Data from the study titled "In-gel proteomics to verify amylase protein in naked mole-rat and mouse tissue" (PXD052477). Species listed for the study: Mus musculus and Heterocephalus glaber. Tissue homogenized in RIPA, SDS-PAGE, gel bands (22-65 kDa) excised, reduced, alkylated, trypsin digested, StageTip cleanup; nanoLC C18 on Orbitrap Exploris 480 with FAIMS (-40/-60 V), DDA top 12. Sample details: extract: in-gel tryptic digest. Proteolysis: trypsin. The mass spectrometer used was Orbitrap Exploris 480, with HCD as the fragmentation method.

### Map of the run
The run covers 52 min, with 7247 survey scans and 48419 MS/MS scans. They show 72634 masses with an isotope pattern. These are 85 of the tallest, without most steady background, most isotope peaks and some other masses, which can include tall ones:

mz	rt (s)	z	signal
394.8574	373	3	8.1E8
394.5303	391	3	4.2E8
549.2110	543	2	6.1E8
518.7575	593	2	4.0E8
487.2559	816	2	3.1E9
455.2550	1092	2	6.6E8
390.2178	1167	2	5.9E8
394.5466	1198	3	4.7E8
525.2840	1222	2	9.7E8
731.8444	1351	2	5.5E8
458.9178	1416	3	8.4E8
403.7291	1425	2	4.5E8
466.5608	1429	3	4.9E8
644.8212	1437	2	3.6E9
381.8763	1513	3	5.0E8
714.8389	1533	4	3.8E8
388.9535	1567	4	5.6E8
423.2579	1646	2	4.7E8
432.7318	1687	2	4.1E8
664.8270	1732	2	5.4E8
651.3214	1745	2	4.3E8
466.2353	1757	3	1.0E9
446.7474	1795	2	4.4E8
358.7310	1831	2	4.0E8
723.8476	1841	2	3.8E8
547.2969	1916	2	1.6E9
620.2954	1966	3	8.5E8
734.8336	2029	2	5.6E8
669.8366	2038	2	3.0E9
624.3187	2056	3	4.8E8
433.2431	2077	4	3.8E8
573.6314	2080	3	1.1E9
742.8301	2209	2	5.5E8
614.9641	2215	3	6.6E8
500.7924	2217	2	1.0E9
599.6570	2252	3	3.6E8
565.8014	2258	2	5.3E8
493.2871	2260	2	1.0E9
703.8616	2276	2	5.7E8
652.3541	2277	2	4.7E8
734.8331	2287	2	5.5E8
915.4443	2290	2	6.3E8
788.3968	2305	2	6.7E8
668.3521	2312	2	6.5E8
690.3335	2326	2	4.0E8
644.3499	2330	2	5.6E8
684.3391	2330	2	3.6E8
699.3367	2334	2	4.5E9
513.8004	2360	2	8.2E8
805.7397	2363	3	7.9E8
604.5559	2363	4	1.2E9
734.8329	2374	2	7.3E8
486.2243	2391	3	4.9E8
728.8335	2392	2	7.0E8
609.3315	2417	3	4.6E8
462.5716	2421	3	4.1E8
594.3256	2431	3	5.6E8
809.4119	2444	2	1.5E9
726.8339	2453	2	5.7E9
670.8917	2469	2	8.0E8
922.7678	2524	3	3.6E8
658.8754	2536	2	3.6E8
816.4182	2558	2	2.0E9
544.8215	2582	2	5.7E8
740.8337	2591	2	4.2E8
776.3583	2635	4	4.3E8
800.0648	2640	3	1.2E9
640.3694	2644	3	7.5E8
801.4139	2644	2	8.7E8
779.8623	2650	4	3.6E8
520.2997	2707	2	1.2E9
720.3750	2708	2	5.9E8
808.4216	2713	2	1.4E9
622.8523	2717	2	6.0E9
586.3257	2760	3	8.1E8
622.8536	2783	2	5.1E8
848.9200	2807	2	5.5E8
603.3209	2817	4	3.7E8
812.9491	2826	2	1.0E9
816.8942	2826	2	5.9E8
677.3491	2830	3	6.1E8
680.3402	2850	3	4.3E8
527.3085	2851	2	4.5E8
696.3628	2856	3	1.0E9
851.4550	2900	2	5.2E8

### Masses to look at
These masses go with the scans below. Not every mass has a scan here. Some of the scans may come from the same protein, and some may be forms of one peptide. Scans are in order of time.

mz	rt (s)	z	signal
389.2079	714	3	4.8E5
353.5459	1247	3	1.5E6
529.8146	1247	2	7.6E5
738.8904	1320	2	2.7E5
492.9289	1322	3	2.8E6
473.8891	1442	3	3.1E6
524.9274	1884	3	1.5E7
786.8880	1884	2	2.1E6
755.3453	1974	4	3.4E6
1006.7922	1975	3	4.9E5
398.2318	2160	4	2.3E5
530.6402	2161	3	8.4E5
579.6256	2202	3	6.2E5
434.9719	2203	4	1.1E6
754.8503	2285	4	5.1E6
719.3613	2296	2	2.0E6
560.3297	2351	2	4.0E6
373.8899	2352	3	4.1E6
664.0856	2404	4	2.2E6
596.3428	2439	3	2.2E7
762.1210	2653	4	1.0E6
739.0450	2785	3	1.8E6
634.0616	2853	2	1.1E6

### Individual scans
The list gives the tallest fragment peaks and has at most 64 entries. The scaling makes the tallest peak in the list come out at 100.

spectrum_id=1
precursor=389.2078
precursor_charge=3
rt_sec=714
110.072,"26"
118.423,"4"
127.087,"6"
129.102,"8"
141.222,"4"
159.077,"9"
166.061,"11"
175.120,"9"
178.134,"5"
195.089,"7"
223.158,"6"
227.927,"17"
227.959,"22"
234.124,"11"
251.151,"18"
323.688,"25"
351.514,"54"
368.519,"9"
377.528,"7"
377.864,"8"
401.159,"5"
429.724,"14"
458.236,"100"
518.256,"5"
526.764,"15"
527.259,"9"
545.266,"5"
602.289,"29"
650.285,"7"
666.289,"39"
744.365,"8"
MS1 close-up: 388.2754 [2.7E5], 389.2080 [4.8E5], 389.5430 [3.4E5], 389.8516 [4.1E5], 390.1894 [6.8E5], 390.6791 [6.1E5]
Candidate sequences:
1. LHGPDSERVR [high]
Fragment assignments: 175.120 y1 +R | 323.688 y5^2 | 429.724 y7^2 +PD | 458.236 y8^2 +G | 526.764 y9^2 +H | 351.514 y9^3 | 251.151 b2 +LH | 744.365 y6-17 | 518.256 y9-17^2 | 223.158 a2 | 195.089 int(HG) | 110.072 H immonium

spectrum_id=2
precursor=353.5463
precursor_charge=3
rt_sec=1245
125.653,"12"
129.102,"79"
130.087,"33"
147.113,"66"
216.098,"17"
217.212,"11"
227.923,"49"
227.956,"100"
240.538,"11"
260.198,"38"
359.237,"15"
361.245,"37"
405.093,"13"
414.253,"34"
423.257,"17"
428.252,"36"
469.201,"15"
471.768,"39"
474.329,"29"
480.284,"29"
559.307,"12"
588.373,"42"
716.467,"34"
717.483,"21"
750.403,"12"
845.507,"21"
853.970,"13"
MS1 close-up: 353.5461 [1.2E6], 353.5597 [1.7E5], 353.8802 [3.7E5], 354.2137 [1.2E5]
Candidate sequences:
1. VNEKNLTLK [high]
Fragment assignments: 147.113 y1 +K | 260.198 y2 +L | 361.245 y3 +T | 474.329 y4 +L | 588.373 y5 +N | 716.467 y6 +K | 845.507 y7 +E | 423.257 y7^2 | 480.284 y8^2 +N | 129.102 y1-18 | 130.087 y1-17 | 414.253 y7-18^2 | 471.768 y8-17^2

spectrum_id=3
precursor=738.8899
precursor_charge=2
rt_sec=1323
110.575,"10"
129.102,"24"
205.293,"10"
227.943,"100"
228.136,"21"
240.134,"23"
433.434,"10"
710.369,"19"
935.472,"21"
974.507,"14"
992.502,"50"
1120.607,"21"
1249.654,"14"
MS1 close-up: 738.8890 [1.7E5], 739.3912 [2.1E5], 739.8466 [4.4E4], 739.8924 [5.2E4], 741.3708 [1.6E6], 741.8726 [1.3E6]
Candidate sequences:
1. GAVEKGPQYGTLEK [fairly high]
Fragment assignments: 710.369 y6 | 935.472 y8 +PQ | 992.502 y9 +G | 1120.607 y10 +K | 1249.654 y11 +E | 228.136 b3 +GAV | 129.102 y1-18 | 974.507 y9-18

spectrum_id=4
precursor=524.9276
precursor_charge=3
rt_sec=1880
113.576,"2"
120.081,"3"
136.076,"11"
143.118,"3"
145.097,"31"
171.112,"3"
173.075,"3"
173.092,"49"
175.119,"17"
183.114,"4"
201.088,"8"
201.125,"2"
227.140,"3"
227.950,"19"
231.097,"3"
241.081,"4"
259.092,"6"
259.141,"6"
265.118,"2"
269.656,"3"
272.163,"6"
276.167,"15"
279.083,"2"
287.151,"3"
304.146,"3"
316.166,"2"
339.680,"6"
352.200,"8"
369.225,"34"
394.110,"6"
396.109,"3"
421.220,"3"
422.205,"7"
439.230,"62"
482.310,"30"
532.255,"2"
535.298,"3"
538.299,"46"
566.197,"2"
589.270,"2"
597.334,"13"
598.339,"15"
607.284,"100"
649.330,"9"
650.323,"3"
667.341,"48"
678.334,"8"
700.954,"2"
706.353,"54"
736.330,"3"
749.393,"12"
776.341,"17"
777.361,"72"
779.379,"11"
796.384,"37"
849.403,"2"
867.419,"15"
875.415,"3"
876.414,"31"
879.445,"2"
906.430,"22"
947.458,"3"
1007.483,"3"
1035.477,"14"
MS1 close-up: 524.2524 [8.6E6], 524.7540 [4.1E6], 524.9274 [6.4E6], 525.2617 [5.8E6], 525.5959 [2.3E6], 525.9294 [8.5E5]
Candidate sequences:
1. FRSTDVAEEVYTR [high]
Fragment assignments: 175.119 y1 +R | 276.167 y2 +T | 439.230 y3 +Y | 538.299 y4 +V | 269.656 y4^2 | 667.341 y5 +E | 796.384 y6 +E | 867.419 y7 +A | 607.284 b5 | 304.146 b5^2 | 706.353 b6 +V | 906.430 b8 +AE | 1035.477 b9 +E | 259.141 y2-17 | 421.220 y3-18 | 422.205 y3-17 | 649.330 y5-18 | 849.403 y7-18 | 532.255 y9-18^2 | 287.151 b2-17 | 589.270 b5-18 | 1007.483 a9 | 143.118 int(VA-28) | 171.112 int(VA) | 173.092 int(AE-28) | 201.088 int(AE) | 231.097 int(EE-28) | 241.081 int(EE-18) | 259.092 int(EE) | 265.118 int(YT) | 120.081 F immonium | 136.076 Y immonium

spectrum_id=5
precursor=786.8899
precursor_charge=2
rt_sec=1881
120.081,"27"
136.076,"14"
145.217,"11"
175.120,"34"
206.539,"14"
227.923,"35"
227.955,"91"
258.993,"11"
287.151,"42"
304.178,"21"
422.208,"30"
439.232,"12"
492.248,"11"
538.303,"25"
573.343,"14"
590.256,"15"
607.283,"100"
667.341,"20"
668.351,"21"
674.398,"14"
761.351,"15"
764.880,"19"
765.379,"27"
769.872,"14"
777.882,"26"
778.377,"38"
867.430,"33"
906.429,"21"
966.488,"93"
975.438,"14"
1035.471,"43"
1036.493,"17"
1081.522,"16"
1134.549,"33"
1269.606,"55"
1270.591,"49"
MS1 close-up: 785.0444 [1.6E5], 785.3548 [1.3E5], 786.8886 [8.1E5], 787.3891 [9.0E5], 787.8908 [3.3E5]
The same neutral mass as scan 4, in a different charge state and at about the same time. Recurring here: that scan's b5, b8, b9, y1, y3, y4, y5 and y7.
Candidate sequences:
1. FRSTDVAEEVYTR [high]
Fragment assignments: 175.120 y1 +R | 439.232 y3 +YT | 538.303 y4 +V | 667.341 y5 +E | 867.430 y7 +AE | 966.488 y8 +V | 1081.522 y9 +D | 1269.606 y11 +ST | 304.178 b2 +FR | 492.248 b4 +ST | 607.283 b5 +D | 906.429 b8 +VAE | 1035.471 b9 +E | 1134.549 b10 +V | 422.208 y3-17 | 287.151 b2-17 | 590.256 b5-17 | 777.882 p-18^2 | 778.377 p-17^2 | 120.081 F immonium | 136.076 Y immonium

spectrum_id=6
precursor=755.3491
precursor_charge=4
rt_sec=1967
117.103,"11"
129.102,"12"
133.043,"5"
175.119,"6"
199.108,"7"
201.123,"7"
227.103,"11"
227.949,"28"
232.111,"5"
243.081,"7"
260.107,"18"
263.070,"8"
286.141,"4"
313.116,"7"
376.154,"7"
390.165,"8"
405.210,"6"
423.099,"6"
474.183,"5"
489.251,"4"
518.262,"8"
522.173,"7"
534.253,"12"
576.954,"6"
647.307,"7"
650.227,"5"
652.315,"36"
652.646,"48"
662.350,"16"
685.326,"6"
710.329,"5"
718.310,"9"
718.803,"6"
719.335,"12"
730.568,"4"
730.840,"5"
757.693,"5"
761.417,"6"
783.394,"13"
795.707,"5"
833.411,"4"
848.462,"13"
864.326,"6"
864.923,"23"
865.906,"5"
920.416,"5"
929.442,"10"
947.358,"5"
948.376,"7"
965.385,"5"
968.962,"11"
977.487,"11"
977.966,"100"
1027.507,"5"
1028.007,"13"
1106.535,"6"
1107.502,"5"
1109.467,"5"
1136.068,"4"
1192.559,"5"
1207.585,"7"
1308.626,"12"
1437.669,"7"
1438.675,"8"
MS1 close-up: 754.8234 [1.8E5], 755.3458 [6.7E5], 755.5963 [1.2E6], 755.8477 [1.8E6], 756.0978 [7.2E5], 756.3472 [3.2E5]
Candidate sequences:
1. VC[Carbamidomethyl]M[Oxidation]DLNDTVPEYKETTEESVKETER [high]
Fragment assignments: 175.119 y1 +R | 405.210 y3 +TE | 534.253 y4 +E | 662.350 y5 +K | 761.417 y6 +V | 848.462 y7 +S | 977.487 y8 +E | 489.251 y8^2 | 1106.535 y9 +E | 1207.585 y10 +T | 1308.626 y11 +T | 1437.669 y12 +E | 719.335 y12^2 | 783.394 y13^2 +K | 864.923 y14^2 +Y | 576.954 y14^3 | 929.442 y15^2 +E | 977.966 y16^2 +P | 652.315 y16^3 | 1027.507 y17^2 +V | 685.326 y17^3 | 1192.559 y20^2 +NDT | 920.416 y23^3 +M[Oxidation]DL | 260.107 b2 +VC[Carbamidomethyl] | 522.173 b4 +M[Oxidation]D | 864.326 b7 +LND | 965.385 b8 +T | 710.329 y12-18^2 | 968.962 y16-18^2 | 947.358 b8-18 | 232.111 a2 | 199.108 int(PE-28) | 201.123 int(TV) | 227.103 int(PE) | 263.070 int(M[Oxidation]D) | 376.154 int(M[Oxidation]DL) | 390.165 int(PEY) | 423.099 int(C[Carbamidomethyl]M[Oxidation]D) | 518.262 int(PEYK) | 647.307 int(PEYKE) | 133.043 C(cam) immonium | 652.646 y16^3 isotope | 1438.675 y12 isotope

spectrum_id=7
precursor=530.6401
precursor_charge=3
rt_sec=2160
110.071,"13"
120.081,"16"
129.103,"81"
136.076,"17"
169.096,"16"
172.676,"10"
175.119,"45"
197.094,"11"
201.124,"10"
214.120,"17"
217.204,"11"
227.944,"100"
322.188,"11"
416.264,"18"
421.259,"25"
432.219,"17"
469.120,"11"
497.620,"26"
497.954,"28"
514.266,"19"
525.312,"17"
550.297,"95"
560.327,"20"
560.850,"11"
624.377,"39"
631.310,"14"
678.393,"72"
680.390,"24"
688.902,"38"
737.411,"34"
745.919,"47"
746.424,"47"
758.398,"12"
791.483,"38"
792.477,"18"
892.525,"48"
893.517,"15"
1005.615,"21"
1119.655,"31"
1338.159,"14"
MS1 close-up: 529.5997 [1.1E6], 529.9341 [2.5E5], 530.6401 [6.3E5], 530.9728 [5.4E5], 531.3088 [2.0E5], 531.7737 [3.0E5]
Against scan 2, this peptide measures about 531.28 Da heavier. Shifted by that mass: that scan's y1 to 678.393 (y5 here), y2 to 791.483 (y6 here), y3 to 892.525 (y7 here), y4 to 1005.615 (y8 here), y5 to 1119.655 (y9 here).
Candidate sequences:
1. VNEKNLTLKEVFR [high]
Fragment assignments: 175.119 y1 +R | 322.188 y2 +F | 421.259 y3 +V | 550.297 y4 +E | 678.393 y5 +K | 791.483 y6 +L | 892.525 y7 +T | 1005.615 y8 +L | 1119.655 y9 +N | 560.327 y9^2 | 624.377 y10^2 +K | 688.902 y11^2 +E | 745.919 y12^2 +N | 214.120 b2 +VN | 680.390 y11-17^2 | 737.411 y12-17^2 | 197.094 b2-17 | 120.081 F immonium | 746.424 y12^2 isotope

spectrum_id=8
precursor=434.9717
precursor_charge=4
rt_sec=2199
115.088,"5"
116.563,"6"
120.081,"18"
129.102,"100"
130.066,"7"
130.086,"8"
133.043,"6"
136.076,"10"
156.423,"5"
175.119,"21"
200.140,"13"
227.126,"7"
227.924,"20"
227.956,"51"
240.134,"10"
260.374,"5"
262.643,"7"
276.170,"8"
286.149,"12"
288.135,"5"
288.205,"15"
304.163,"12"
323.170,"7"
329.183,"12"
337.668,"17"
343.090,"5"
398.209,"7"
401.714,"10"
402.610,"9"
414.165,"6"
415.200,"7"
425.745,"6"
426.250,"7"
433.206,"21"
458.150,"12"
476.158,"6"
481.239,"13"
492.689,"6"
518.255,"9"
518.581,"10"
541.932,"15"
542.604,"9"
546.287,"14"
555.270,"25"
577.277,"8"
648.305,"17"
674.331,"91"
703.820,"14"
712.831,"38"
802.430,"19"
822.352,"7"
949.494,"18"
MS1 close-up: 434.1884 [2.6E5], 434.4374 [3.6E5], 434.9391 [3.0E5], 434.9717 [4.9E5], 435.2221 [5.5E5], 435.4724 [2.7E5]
Candidate sequences:
1. LAKEWC[Carbamidomethyl]FKPC[Carbamidomethyl]EIR [high]
Fragment assignments: 175.119 y1 +R | 288.205 y2 +I | 577.277 y4 +C[Carbamidomethyl]E | 674.331 y5 +P | 337.668 y5^2 | 802.430 y6 +K | 401.714 y6^2 | 949.494 y7 +F | 555.270 y8^2 +C[Carbamidomethyl] | 648.305 y9^2 +W | 712.831 y10^2 +E | 518.255 y11^3 +K | 541.932 y12^3 +A | 703.820 y10-18^2 | 200.140 int(AK) | 276.170 int(FK) | 329.183 int(AKE) | 458.150 int(EWC[Carbamidomethyl]-18) | 476.158 int(EWC[Carbamidomethyl]) | 120.081 F immonium | 133.043 C(cam) immonium

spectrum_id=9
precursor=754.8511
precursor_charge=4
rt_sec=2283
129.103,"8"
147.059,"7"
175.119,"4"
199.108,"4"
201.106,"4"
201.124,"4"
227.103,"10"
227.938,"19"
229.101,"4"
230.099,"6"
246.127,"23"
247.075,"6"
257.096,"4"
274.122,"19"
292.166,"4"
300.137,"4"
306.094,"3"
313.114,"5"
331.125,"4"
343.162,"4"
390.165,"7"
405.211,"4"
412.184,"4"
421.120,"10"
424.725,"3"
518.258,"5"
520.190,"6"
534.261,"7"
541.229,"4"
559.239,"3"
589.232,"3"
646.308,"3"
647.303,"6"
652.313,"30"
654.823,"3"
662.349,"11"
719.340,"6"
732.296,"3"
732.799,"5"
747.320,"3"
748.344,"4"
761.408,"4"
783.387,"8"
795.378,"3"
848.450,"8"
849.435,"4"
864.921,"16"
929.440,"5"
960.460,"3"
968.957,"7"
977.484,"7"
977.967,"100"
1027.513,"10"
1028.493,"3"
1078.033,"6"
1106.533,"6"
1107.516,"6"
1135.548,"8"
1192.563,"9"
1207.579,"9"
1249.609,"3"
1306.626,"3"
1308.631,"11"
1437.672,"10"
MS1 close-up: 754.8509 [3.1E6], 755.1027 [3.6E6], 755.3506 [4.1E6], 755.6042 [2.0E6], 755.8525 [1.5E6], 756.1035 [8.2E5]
Compared with scan 6, the neutral mass is about 1.99 Da lighter. The peaks in common include scan 6's y12^2, y13^2, y14^2, y15^2, y16^2, y16^3, y17^2 and y20^2. Shifted by that mass: scan 6's b4 to 520.190.
Candidate sequences:
1. VC[Propionamide]MDLNDTVPEYKETTEESVKETER [medium]
Fragment assignments: 175.119 y1 +R | 405.211 y3 +TE | 662.349 y5 +KE | 761.408 y6 +V | 848.450 y7 +S | 424.725 y7^2 | 977.484 y8 +E | 1106.533 y9 +E | 1207.579 y10 +T | 1308.631 y11 +T | 654.823 y11^2 | 1437.672 y12 +E | 719.340 y12^2 | 783.387 y13^2 +K | 864.921 y14^2 +Y | 929.440 y15^2 +E | 977.967 y16^2 +P | 652.313 y16^3 | 1027.513 y17^2 +V | 1078.033 y18^2 +T | 1135.548 y19^2 +D | 1192.563 y20^2 +N | 795.378 y20^3 | 1306.626 y22^2 +DL | 274.122 b2 +VC[Propionamide] | 520.190 b4 +MD | 747.320 b6 +LN | 960.460 y8-17 | 646.308 y11-17^2 | 968.957 y16-18^2 | 246.127 a2 | 199.108 int(PE-28) | 201.124 int(TV) | 227.103 int(PE) | 247.075 int(MD) | 292.166 int(YK) | 306.094 int(C[Propionamide]M) | 313.114 int(NDT-18) | 331.125 int(NDT) | 343.162 int(DLN) | 390.165 int(PEY) | 421.120 int(C[Propionamide]MD) | 518.258 int(PEYK) | 647.303 int(PEYKE)

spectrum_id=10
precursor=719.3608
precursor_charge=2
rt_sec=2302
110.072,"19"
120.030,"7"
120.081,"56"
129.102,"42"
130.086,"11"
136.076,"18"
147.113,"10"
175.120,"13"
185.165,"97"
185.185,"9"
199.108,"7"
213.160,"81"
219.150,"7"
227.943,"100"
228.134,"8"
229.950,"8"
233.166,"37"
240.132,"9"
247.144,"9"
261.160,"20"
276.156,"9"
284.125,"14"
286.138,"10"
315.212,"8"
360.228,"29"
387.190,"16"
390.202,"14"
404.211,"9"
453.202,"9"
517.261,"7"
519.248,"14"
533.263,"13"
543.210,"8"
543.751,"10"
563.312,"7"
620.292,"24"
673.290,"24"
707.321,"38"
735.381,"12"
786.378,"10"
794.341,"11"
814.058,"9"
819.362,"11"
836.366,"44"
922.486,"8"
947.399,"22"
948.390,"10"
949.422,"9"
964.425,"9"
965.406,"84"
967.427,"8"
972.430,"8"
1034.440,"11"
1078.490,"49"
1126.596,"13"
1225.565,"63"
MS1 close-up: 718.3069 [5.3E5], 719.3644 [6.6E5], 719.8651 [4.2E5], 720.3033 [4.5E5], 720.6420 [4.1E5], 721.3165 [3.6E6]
Candidate sequences:
1. IVFLEESSQ[Deamidated]QEK [fairly high]
2. IVFLEESSQQ[Deamidated]EK [very low]
The peaks do not settle the modification site.
Fragment assignments for the first candidate: 147.113 y1 +K | 276.156 y2 +E | 404.211 y3 +Q | 620.292 y5 +SQ[Deamidated] | 707.321 y6 +S | 836.366 y7 +E | 965.406 y8 +E | 1078.490 y9 +L | 1225.565 y10 +F | 213.160 b2 +IV | 360.228 b3 +F | 129.102 y1-18 | 130.086 y1-17 | 387.190 y3-17 | 947.399 y8-18 | 185.165 a2 | 219.150 int(VF-28) | 233.166 int(FL-28) | 247.144 int(VF) | 261.160 int(FL) | 390.202 int(FLE) | 519.248 int(FLEE) | 120.081 F immonium

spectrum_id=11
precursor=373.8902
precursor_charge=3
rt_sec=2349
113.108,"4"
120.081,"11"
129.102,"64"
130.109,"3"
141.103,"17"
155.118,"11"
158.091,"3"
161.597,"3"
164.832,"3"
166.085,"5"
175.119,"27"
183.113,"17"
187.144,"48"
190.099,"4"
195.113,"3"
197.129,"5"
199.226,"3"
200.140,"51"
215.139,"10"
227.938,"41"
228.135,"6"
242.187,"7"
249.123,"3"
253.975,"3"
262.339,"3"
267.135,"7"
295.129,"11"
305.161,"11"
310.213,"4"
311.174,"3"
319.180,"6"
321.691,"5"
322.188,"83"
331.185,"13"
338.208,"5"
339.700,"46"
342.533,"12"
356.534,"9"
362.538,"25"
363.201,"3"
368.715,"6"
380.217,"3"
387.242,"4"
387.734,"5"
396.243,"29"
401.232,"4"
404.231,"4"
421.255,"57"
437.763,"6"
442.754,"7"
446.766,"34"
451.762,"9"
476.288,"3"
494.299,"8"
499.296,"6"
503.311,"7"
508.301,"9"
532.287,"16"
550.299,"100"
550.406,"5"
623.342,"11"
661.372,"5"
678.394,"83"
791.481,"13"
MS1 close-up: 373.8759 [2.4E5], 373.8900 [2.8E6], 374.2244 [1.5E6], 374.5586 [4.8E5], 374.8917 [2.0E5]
Against scan 7, the neutral mass is about 470.25 Da lighter. The peaks in common include scan 7's y1, y2, y3, y4, y5 and y6.
Candidate sequences:
1. NLTLKEVFR [high]
Fragment assignments: 175.119 y1 +R | 322.188 y2 +F | 161.597 y2^2 | 421.255 y3 +V | 550.299 y4 +E | 678.394 y5 +K | 339.700 y5^2 | 791.481 y6 +L | 396.243 y6^2 | 446.766 y7^2 +T | 503.311 y8^2 +L | 228.135 b2 +NL | 158.091 y1-17 | 305.161 y2-17 | 404.231 y3-17 | 532.287 y4-18 | 661.372 y5-17 | 331.185 y5-17^2 | 387.242 y6-18^2 | 387.734 y6-17^2 | 437.763 y7-18^2 | 494.299 y8-18^2 | 311.174 b3-18 | 200.140 a2 | 187.144 int(LT-28) | 197.129 int(LT-18) | 215.139 int(LT) | 242.187 int(LK) | 120.081 F immonium

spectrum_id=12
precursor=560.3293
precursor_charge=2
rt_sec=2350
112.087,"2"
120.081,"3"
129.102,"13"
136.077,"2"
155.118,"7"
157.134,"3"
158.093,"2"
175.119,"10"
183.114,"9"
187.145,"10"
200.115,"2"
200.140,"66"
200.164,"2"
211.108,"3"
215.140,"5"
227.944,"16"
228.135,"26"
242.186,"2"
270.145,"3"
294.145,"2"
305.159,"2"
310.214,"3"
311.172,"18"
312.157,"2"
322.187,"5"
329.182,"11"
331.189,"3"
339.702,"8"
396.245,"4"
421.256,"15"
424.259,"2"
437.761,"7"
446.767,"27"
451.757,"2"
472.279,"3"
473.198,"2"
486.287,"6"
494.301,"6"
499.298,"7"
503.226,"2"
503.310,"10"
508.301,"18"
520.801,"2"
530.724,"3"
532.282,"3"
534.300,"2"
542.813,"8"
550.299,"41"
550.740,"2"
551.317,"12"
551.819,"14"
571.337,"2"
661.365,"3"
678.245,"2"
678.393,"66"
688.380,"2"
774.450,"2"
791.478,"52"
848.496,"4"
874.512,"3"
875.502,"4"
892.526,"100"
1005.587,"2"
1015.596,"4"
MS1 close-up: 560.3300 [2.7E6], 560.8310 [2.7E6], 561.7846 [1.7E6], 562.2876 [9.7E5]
The same neutral mass as scan 11, at another charge and at about the same time. The peaks in common include that scan's y3, y4, y5, y5^2, y6, y6^2, y7^2 and y8^2.
Candidate sequences:
1. NLTLKEVFR [high]
Fragment assignments: 175.119 y1 +R | 322.187 y2 +F | 421.256 y3 +V | 550.299 y4 +E | 678.393 y5 +K | 339.702 y5^2 | 791.478 y6 +L | 396.245 y6^2 | 892.526 y7 +T | 446.767 y7^2 | 503.310 y8^2 +L | 228.135 b2 +NL | 329.182 b3 +T | 158.093 y1-17 | 305.159 y2-17 | 661.365 y5-17 | 331.189 y5-17^2 | 774.450 y6-17 | 874.512 y7-18 | 875.502 y7-17 | 437.761 y7-18^2 | 494.301 y8-18^2 | 211.108 b2-17 | 311.172 b3-18 | 312.157 b3-17 | 424.259 b4-18 | 200.140 a2 | 551.819 p-17^2 | 187.145 int(LT-28) | 215.140 int(LT) | 242.186 int(LK) | 472.279 int(TLKE) | 112.087 R-17 immonium | 120.081 F immonium

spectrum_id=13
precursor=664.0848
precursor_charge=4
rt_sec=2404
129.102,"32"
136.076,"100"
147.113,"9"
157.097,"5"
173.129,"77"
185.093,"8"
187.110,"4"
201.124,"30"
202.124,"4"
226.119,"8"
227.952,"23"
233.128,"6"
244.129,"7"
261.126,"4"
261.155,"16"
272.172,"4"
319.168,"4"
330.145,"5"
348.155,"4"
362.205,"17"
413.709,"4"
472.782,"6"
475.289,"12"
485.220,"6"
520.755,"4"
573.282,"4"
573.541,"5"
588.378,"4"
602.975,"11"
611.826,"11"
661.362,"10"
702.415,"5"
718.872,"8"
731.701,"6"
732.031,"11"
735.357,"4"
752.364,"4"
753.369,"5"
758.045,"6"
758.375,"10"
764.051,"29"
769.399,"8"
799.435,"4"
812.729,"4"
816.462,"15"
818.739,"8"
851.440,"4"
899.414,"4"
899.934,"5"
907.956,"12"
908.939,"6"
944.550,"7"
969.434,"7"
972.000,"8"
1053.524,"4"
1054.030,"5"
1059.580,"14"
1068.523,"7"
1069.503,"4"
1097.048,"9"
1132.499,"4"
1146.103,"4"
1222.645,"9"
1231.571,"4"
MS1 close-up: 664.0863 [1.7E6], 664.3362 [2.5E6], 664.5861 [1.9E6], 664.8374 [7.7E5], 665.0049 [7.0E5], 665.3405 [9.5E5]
Candidate sequences:
1. SLYPSYKNYTDVYDKNNLLTNK [high]
Fragment assignments: 147.113 y1 +K | 261.155 y2 +N | 362.205 y3 +T | 475.289 y4 +L | 588.378 y5 +L | 702.415 y6 +N | 816.462 y7 +N | 944.550 y8 +K | 472.782 y8^2 | 1059.580 y9 +D | 1222.645 y10 +Y | 611.826 y10^2 | 661.362 y11^2 +V | 718.872 y12^2 +D | 769.399 y13^2 +T | 907.956 y15^2 +NY | 972.000 y16^2 +K | 1053.524 y17^2 +Y | 1097.048 y18^2 +S | 731.701 y18^3 | 764.051 y19^3 +P | 201.124 b2 +SL | 129.102 y1-18 | 244.129 y2-17 | 799.435 y7-17 | 173.129 a2 | 157.097 int(PS-28) | 185.093 int(PS) | 233.128 int(YP-28) | 261.126 int(YP) | 330.145 int(YPS-18) | 348.155 int(YPS) | 136.076 Y immonium | 732.031 y18^3 isotope | 1054.030 y17^2 isotope

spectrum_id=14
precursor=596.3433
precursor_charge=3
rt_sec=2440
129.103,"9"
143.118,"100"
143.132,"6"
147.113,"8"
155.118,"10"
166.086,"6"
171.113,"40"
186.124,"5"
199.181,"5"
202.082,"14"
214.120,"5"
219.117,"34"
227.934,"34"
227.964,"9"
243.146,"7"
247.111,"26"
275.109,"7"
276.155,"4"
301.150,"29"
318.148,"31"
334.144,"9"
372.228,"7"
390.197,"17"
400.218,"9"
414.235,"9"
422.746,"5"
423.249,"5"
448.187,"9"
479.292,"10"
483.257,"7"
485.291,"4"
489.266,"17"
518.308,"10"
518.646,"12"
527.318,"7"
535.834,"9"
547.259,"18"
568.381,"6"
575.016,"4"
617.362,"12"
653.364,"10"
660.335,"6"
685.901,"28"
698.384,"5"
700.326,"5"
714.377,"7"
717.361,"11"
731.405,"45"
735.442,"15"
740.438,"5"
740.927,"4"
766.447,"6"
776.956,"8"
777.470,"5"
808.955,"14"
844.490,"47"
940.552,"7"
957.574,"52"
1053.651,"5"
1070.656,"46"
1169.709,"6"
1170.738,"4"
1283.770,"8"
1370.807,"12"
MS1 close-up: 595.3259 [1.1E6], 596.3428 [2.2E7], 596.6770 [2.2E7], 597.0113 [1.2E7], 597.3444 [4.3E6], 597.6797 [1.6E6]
Candidate sequences:
1. AVM[Oxidation]VSNVLLINKVNEK [high]
Fragment assignments: 147.113 y1 +K | 276.155 y2 +E | 390.197 y3 +N | 489.266 y4 +V | 617.362 y5 +K | 731.405 y6 +N | 844.490 y7 +I | 422.746 y7^2 | 957.574 y8 +L | 479.292 y8^2 | 1070.656 y9 +L | 535.834 y9^2 | 1283.770 y11 +NV | 1370.807 y12 +S | 685.901 y12^2 | 735.442 y13^2 +V | 808.955 y14^2 +M[Oxidation] | 171.113 b2 +AV | 318.148 b3 +M[Oxidation] | 717.361 b7 | 129.103 y1-18 | 714.377 y6-17 | 414.235 y7-17^2 | 940.552 y8-17 | 527.318 y9-17^2 | 776.956 y14-64^2 | 653.364 b7-64 | 700.326 b7-17 | 766.447 b8-64 | 143.118 a2 | 186.124 int(NV-28) | 202.082 int(SN) | 214.120 int(NV) | 219.117 int(VM[Oxidation]-28) | 243.146 int(NK) | 247.111 int(VM[Oxidation]) | 301.150 int(VSN) | 334.144 int(M[Oxidation]VS) | 400.218 int(VSNV) | 448.187 int(M[Oxidation]VSN) | 423.249 y7^2 isotope

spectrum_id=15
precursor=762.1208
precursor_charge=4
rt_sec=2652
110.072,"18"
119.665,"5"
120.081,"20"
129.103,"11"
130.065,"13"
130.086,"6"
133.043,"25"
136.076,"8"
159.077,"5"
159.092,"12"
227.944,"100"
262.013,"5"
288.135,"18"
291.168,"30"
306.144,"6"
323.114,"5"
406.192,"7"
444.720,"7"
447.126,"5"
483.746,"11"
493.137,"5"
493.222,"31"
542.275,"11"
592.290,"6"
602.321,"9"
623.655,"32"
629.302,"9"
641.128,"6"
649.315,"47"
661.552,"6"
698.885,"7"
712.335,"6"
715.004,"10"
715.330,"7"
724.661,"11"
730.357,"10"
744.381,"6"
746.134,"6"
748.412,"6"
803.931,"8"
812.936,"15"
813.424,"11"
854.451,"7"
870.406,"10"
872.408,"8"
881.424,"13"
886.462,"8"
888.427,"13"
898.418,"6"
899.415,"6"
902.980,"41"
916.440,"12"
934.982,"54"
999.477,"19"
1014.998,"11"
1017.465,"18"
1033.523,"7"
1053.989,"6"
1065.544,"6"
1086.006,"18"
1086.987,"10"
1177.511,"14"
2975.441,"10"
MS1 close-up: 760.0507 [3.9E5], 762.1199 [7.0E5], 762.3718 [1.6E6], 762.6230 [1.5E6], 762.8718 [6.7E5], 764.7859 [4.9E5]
Candidate sequences:
1. GTFVHSTWTC[Carbamidomethyl]PM[Oxidation]EVLRDHLLGVSDSGK [high]
Fragment assignments: 291.168 y3 +SGK | 406.192 y4 +D | 493.222 y5 +S | 592.290 y6 +V | 649.315 y7 +G | 698.885 y13^2 | 748.412 y14^2 +V | 812.936 y15^2 +E | 886.462 y16^2 +M[Oxidation] | 934.982 y17^2 +P | 623.655 y17^3 | 1014.998 y18^2 +C[Carbamidomethyl] | 159.077 b2 +GT | 306.144 b3 +F | 542.275 b5 +VH | 629.302 b6 +S | 730.357 b7 +T | 916.440 b8 +W | 1017.465 b9 +T | 1177.511 b10 +C[Carbamidomethyl] | 1086.006 b18^2 | 129.103 y1-18 | 130.086 y1-17 | 744.381 y8-18 | 803.931 y15-18^2 | 854.451 y16-64^2 | 902.980 y17-64^2 | 288.135 b3-18 | 712.335 b7-18 | 898.418 b8-18 | 999.477 b9-18 | 110.072 H immonium | 120.081 F immonium | 133.043 C(cam) immonium | 159.092 W immonium | 899.415 b8-18 isotope

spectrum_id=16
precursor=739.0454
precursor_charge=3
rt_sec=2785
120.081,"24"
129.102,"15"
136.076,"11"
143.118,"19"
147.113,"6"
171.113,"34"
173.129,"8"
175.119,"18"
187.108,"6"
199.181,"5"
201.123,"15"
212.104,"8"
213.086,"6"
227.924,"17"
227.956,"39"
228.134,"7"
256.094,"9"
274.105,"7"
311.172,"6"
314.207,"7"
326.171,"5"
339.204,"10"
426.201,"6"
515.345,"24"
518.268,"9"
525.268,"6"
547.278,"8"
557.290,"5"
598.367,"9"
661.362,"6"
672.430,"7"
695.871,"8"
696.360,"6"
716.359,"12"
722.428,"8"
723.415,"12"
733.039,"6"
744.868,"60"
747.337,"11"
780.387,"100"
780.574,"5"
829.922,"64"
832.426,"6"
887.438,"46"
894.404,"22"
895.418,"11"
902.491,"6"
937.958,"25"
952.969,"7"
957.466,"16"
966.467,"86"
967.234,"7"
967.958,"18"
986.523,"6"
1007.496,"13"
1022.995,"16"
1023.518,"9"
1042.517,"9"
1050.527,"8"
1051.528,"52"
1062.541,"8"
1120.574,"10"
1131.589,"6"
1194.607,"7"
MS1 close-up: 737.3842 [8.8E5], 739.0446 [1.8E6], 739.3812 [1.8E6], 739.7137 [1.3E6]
Candidate sequences:
1. IGLGTDVAGGYSYSMLDAIRR [high]
Fragment assignments: 175.119 y1 +R | 515.345 y4 +AIR | 716.359 y12^2 | 744.868 y13^2 +G | 780.387 y14^2 +A | 829.922 y15^2 +V | 887.438 y16^2 +D | 937.958 y17^2 +T | 966.467 y18^2 +G | 1051.528 y20^2 +GL | 171.113 b2 +IG | 557.290 b6 | 1194.607 y10-17 | 957.466 y18-18^2 | 1042.517 y20-18^2 | 143.118 a2 | 733.039 p-18^3 | 228.134 int(GLG) | 256.094 int(GTD-18) | 274.105 int(GTD) | 136.076 Y immonium

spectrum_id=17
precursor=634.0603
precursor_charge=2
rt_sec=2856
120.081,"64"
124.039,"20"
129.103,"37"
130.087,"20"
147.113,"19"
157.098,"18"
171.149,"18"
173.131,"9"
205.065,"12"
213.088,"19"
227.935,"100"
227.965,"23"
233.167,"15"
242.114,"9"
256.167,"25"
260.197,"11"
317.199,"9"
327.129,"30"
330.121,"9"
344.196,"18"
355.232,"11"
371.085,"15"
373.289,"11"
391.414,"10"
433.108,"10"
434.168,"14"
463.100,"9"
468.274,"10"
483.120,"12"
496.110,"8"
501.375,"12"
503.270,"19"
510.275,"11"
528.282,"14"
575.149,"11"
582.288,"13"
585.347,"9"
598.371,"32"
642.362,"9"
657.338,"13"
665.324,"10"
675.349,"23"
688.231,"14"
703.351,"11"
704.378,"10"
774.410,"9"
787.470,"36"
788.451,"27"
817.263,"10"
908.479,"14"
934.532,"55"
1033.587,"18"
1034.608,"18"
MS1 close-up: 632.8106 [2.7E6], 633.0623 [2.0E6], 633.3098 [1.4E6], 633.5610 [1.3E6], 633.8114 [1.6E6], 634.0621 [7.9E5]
Candidate sequences: not identified

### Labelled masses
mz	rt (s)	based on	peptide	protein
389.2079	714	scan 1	LHGPDSERVR	Pacsin3
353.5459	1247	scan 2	VNEKNLTLK	Gda
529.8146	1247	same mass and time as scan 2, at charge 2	VNEKNLTLK	Gda
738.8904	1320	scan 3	GAVEKGPQYGTLEK	Pacsin3
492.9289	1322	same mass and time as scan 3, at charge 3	GAVEKGPQYGTLEK	Pacsin3
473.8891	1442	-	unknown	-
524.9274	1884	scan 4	FRSTDVAEEVYTR	Gda
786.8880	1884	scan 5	FRSTDVAEEVYTR	Gda
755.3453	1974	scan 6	VC[Carbamidomethyl]M[Oxidation]DLNDTVPEYKETTEESVKETER	Gda
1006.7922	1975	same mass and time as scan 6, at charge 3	VC[Carbamidomethyl]M[Oxidation]DLNDTVPEYKETTEESVKETER	Gda
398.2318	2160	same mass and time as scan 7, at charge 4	VNEKNLTLKEVFR	Gda
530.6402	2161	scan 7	VNEKNLTLKEVFR	Gda
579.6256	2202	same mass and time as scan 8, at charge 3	LAKEWC[Carbamidomethyl]FKPC[Carbamidomethyl]EIR	Gda
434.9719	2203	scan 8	LAKEWC[Carbamidomethyl]FKPC[Carbamidomethyl]EIR	Gda
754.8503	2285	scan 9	VC[Propionamide]MDLNDTVPEYKETTEESVKETER (uncertain)	Gda, if the peptide is right
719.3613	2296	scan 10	IVFLEESSQ[Deamidated]QEK (site uncertain)	Gda
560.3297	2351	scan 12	NLTLKEVFR	Gda
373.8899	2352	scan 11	NLTLKEVFR	Gda
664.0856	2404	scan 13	SLYPSYKNYTDVYDKNNLLTNK	Gda
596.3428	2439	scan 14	AVM[Oxidation]VSNVLLINKVNEK	Gda
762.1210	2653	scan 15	GTFVHSTWTC[Carbamidomethyl]PM[Oxidation]EVLRDHLLGVSDSGK	Gda
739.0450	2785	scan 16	IGLGTDVAGGYSYSMLDAIRR	Gda
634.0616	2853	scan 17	unknown	-

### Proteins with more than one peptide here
- Scans 1 and 3: 2 peptides of Protein kinase C and casein kinase II substrate protein 3 (Pacsin3, Q99JB8, Mus musculus). These scans cover residues 66-79 and 102-111 of its 424 residues.
- Scans 2, 4, 5, 6, 7, 8, 10, 11, 12, 13, 14, 15 and 16: 11 peptides of Guanine deaminase (Gda, Q9R111, Mus musculus). These scans cover residues 15-66, 114-126, 169-193, 253-274 and 325-370 of its 454 residues. Scan 9 may belong here too.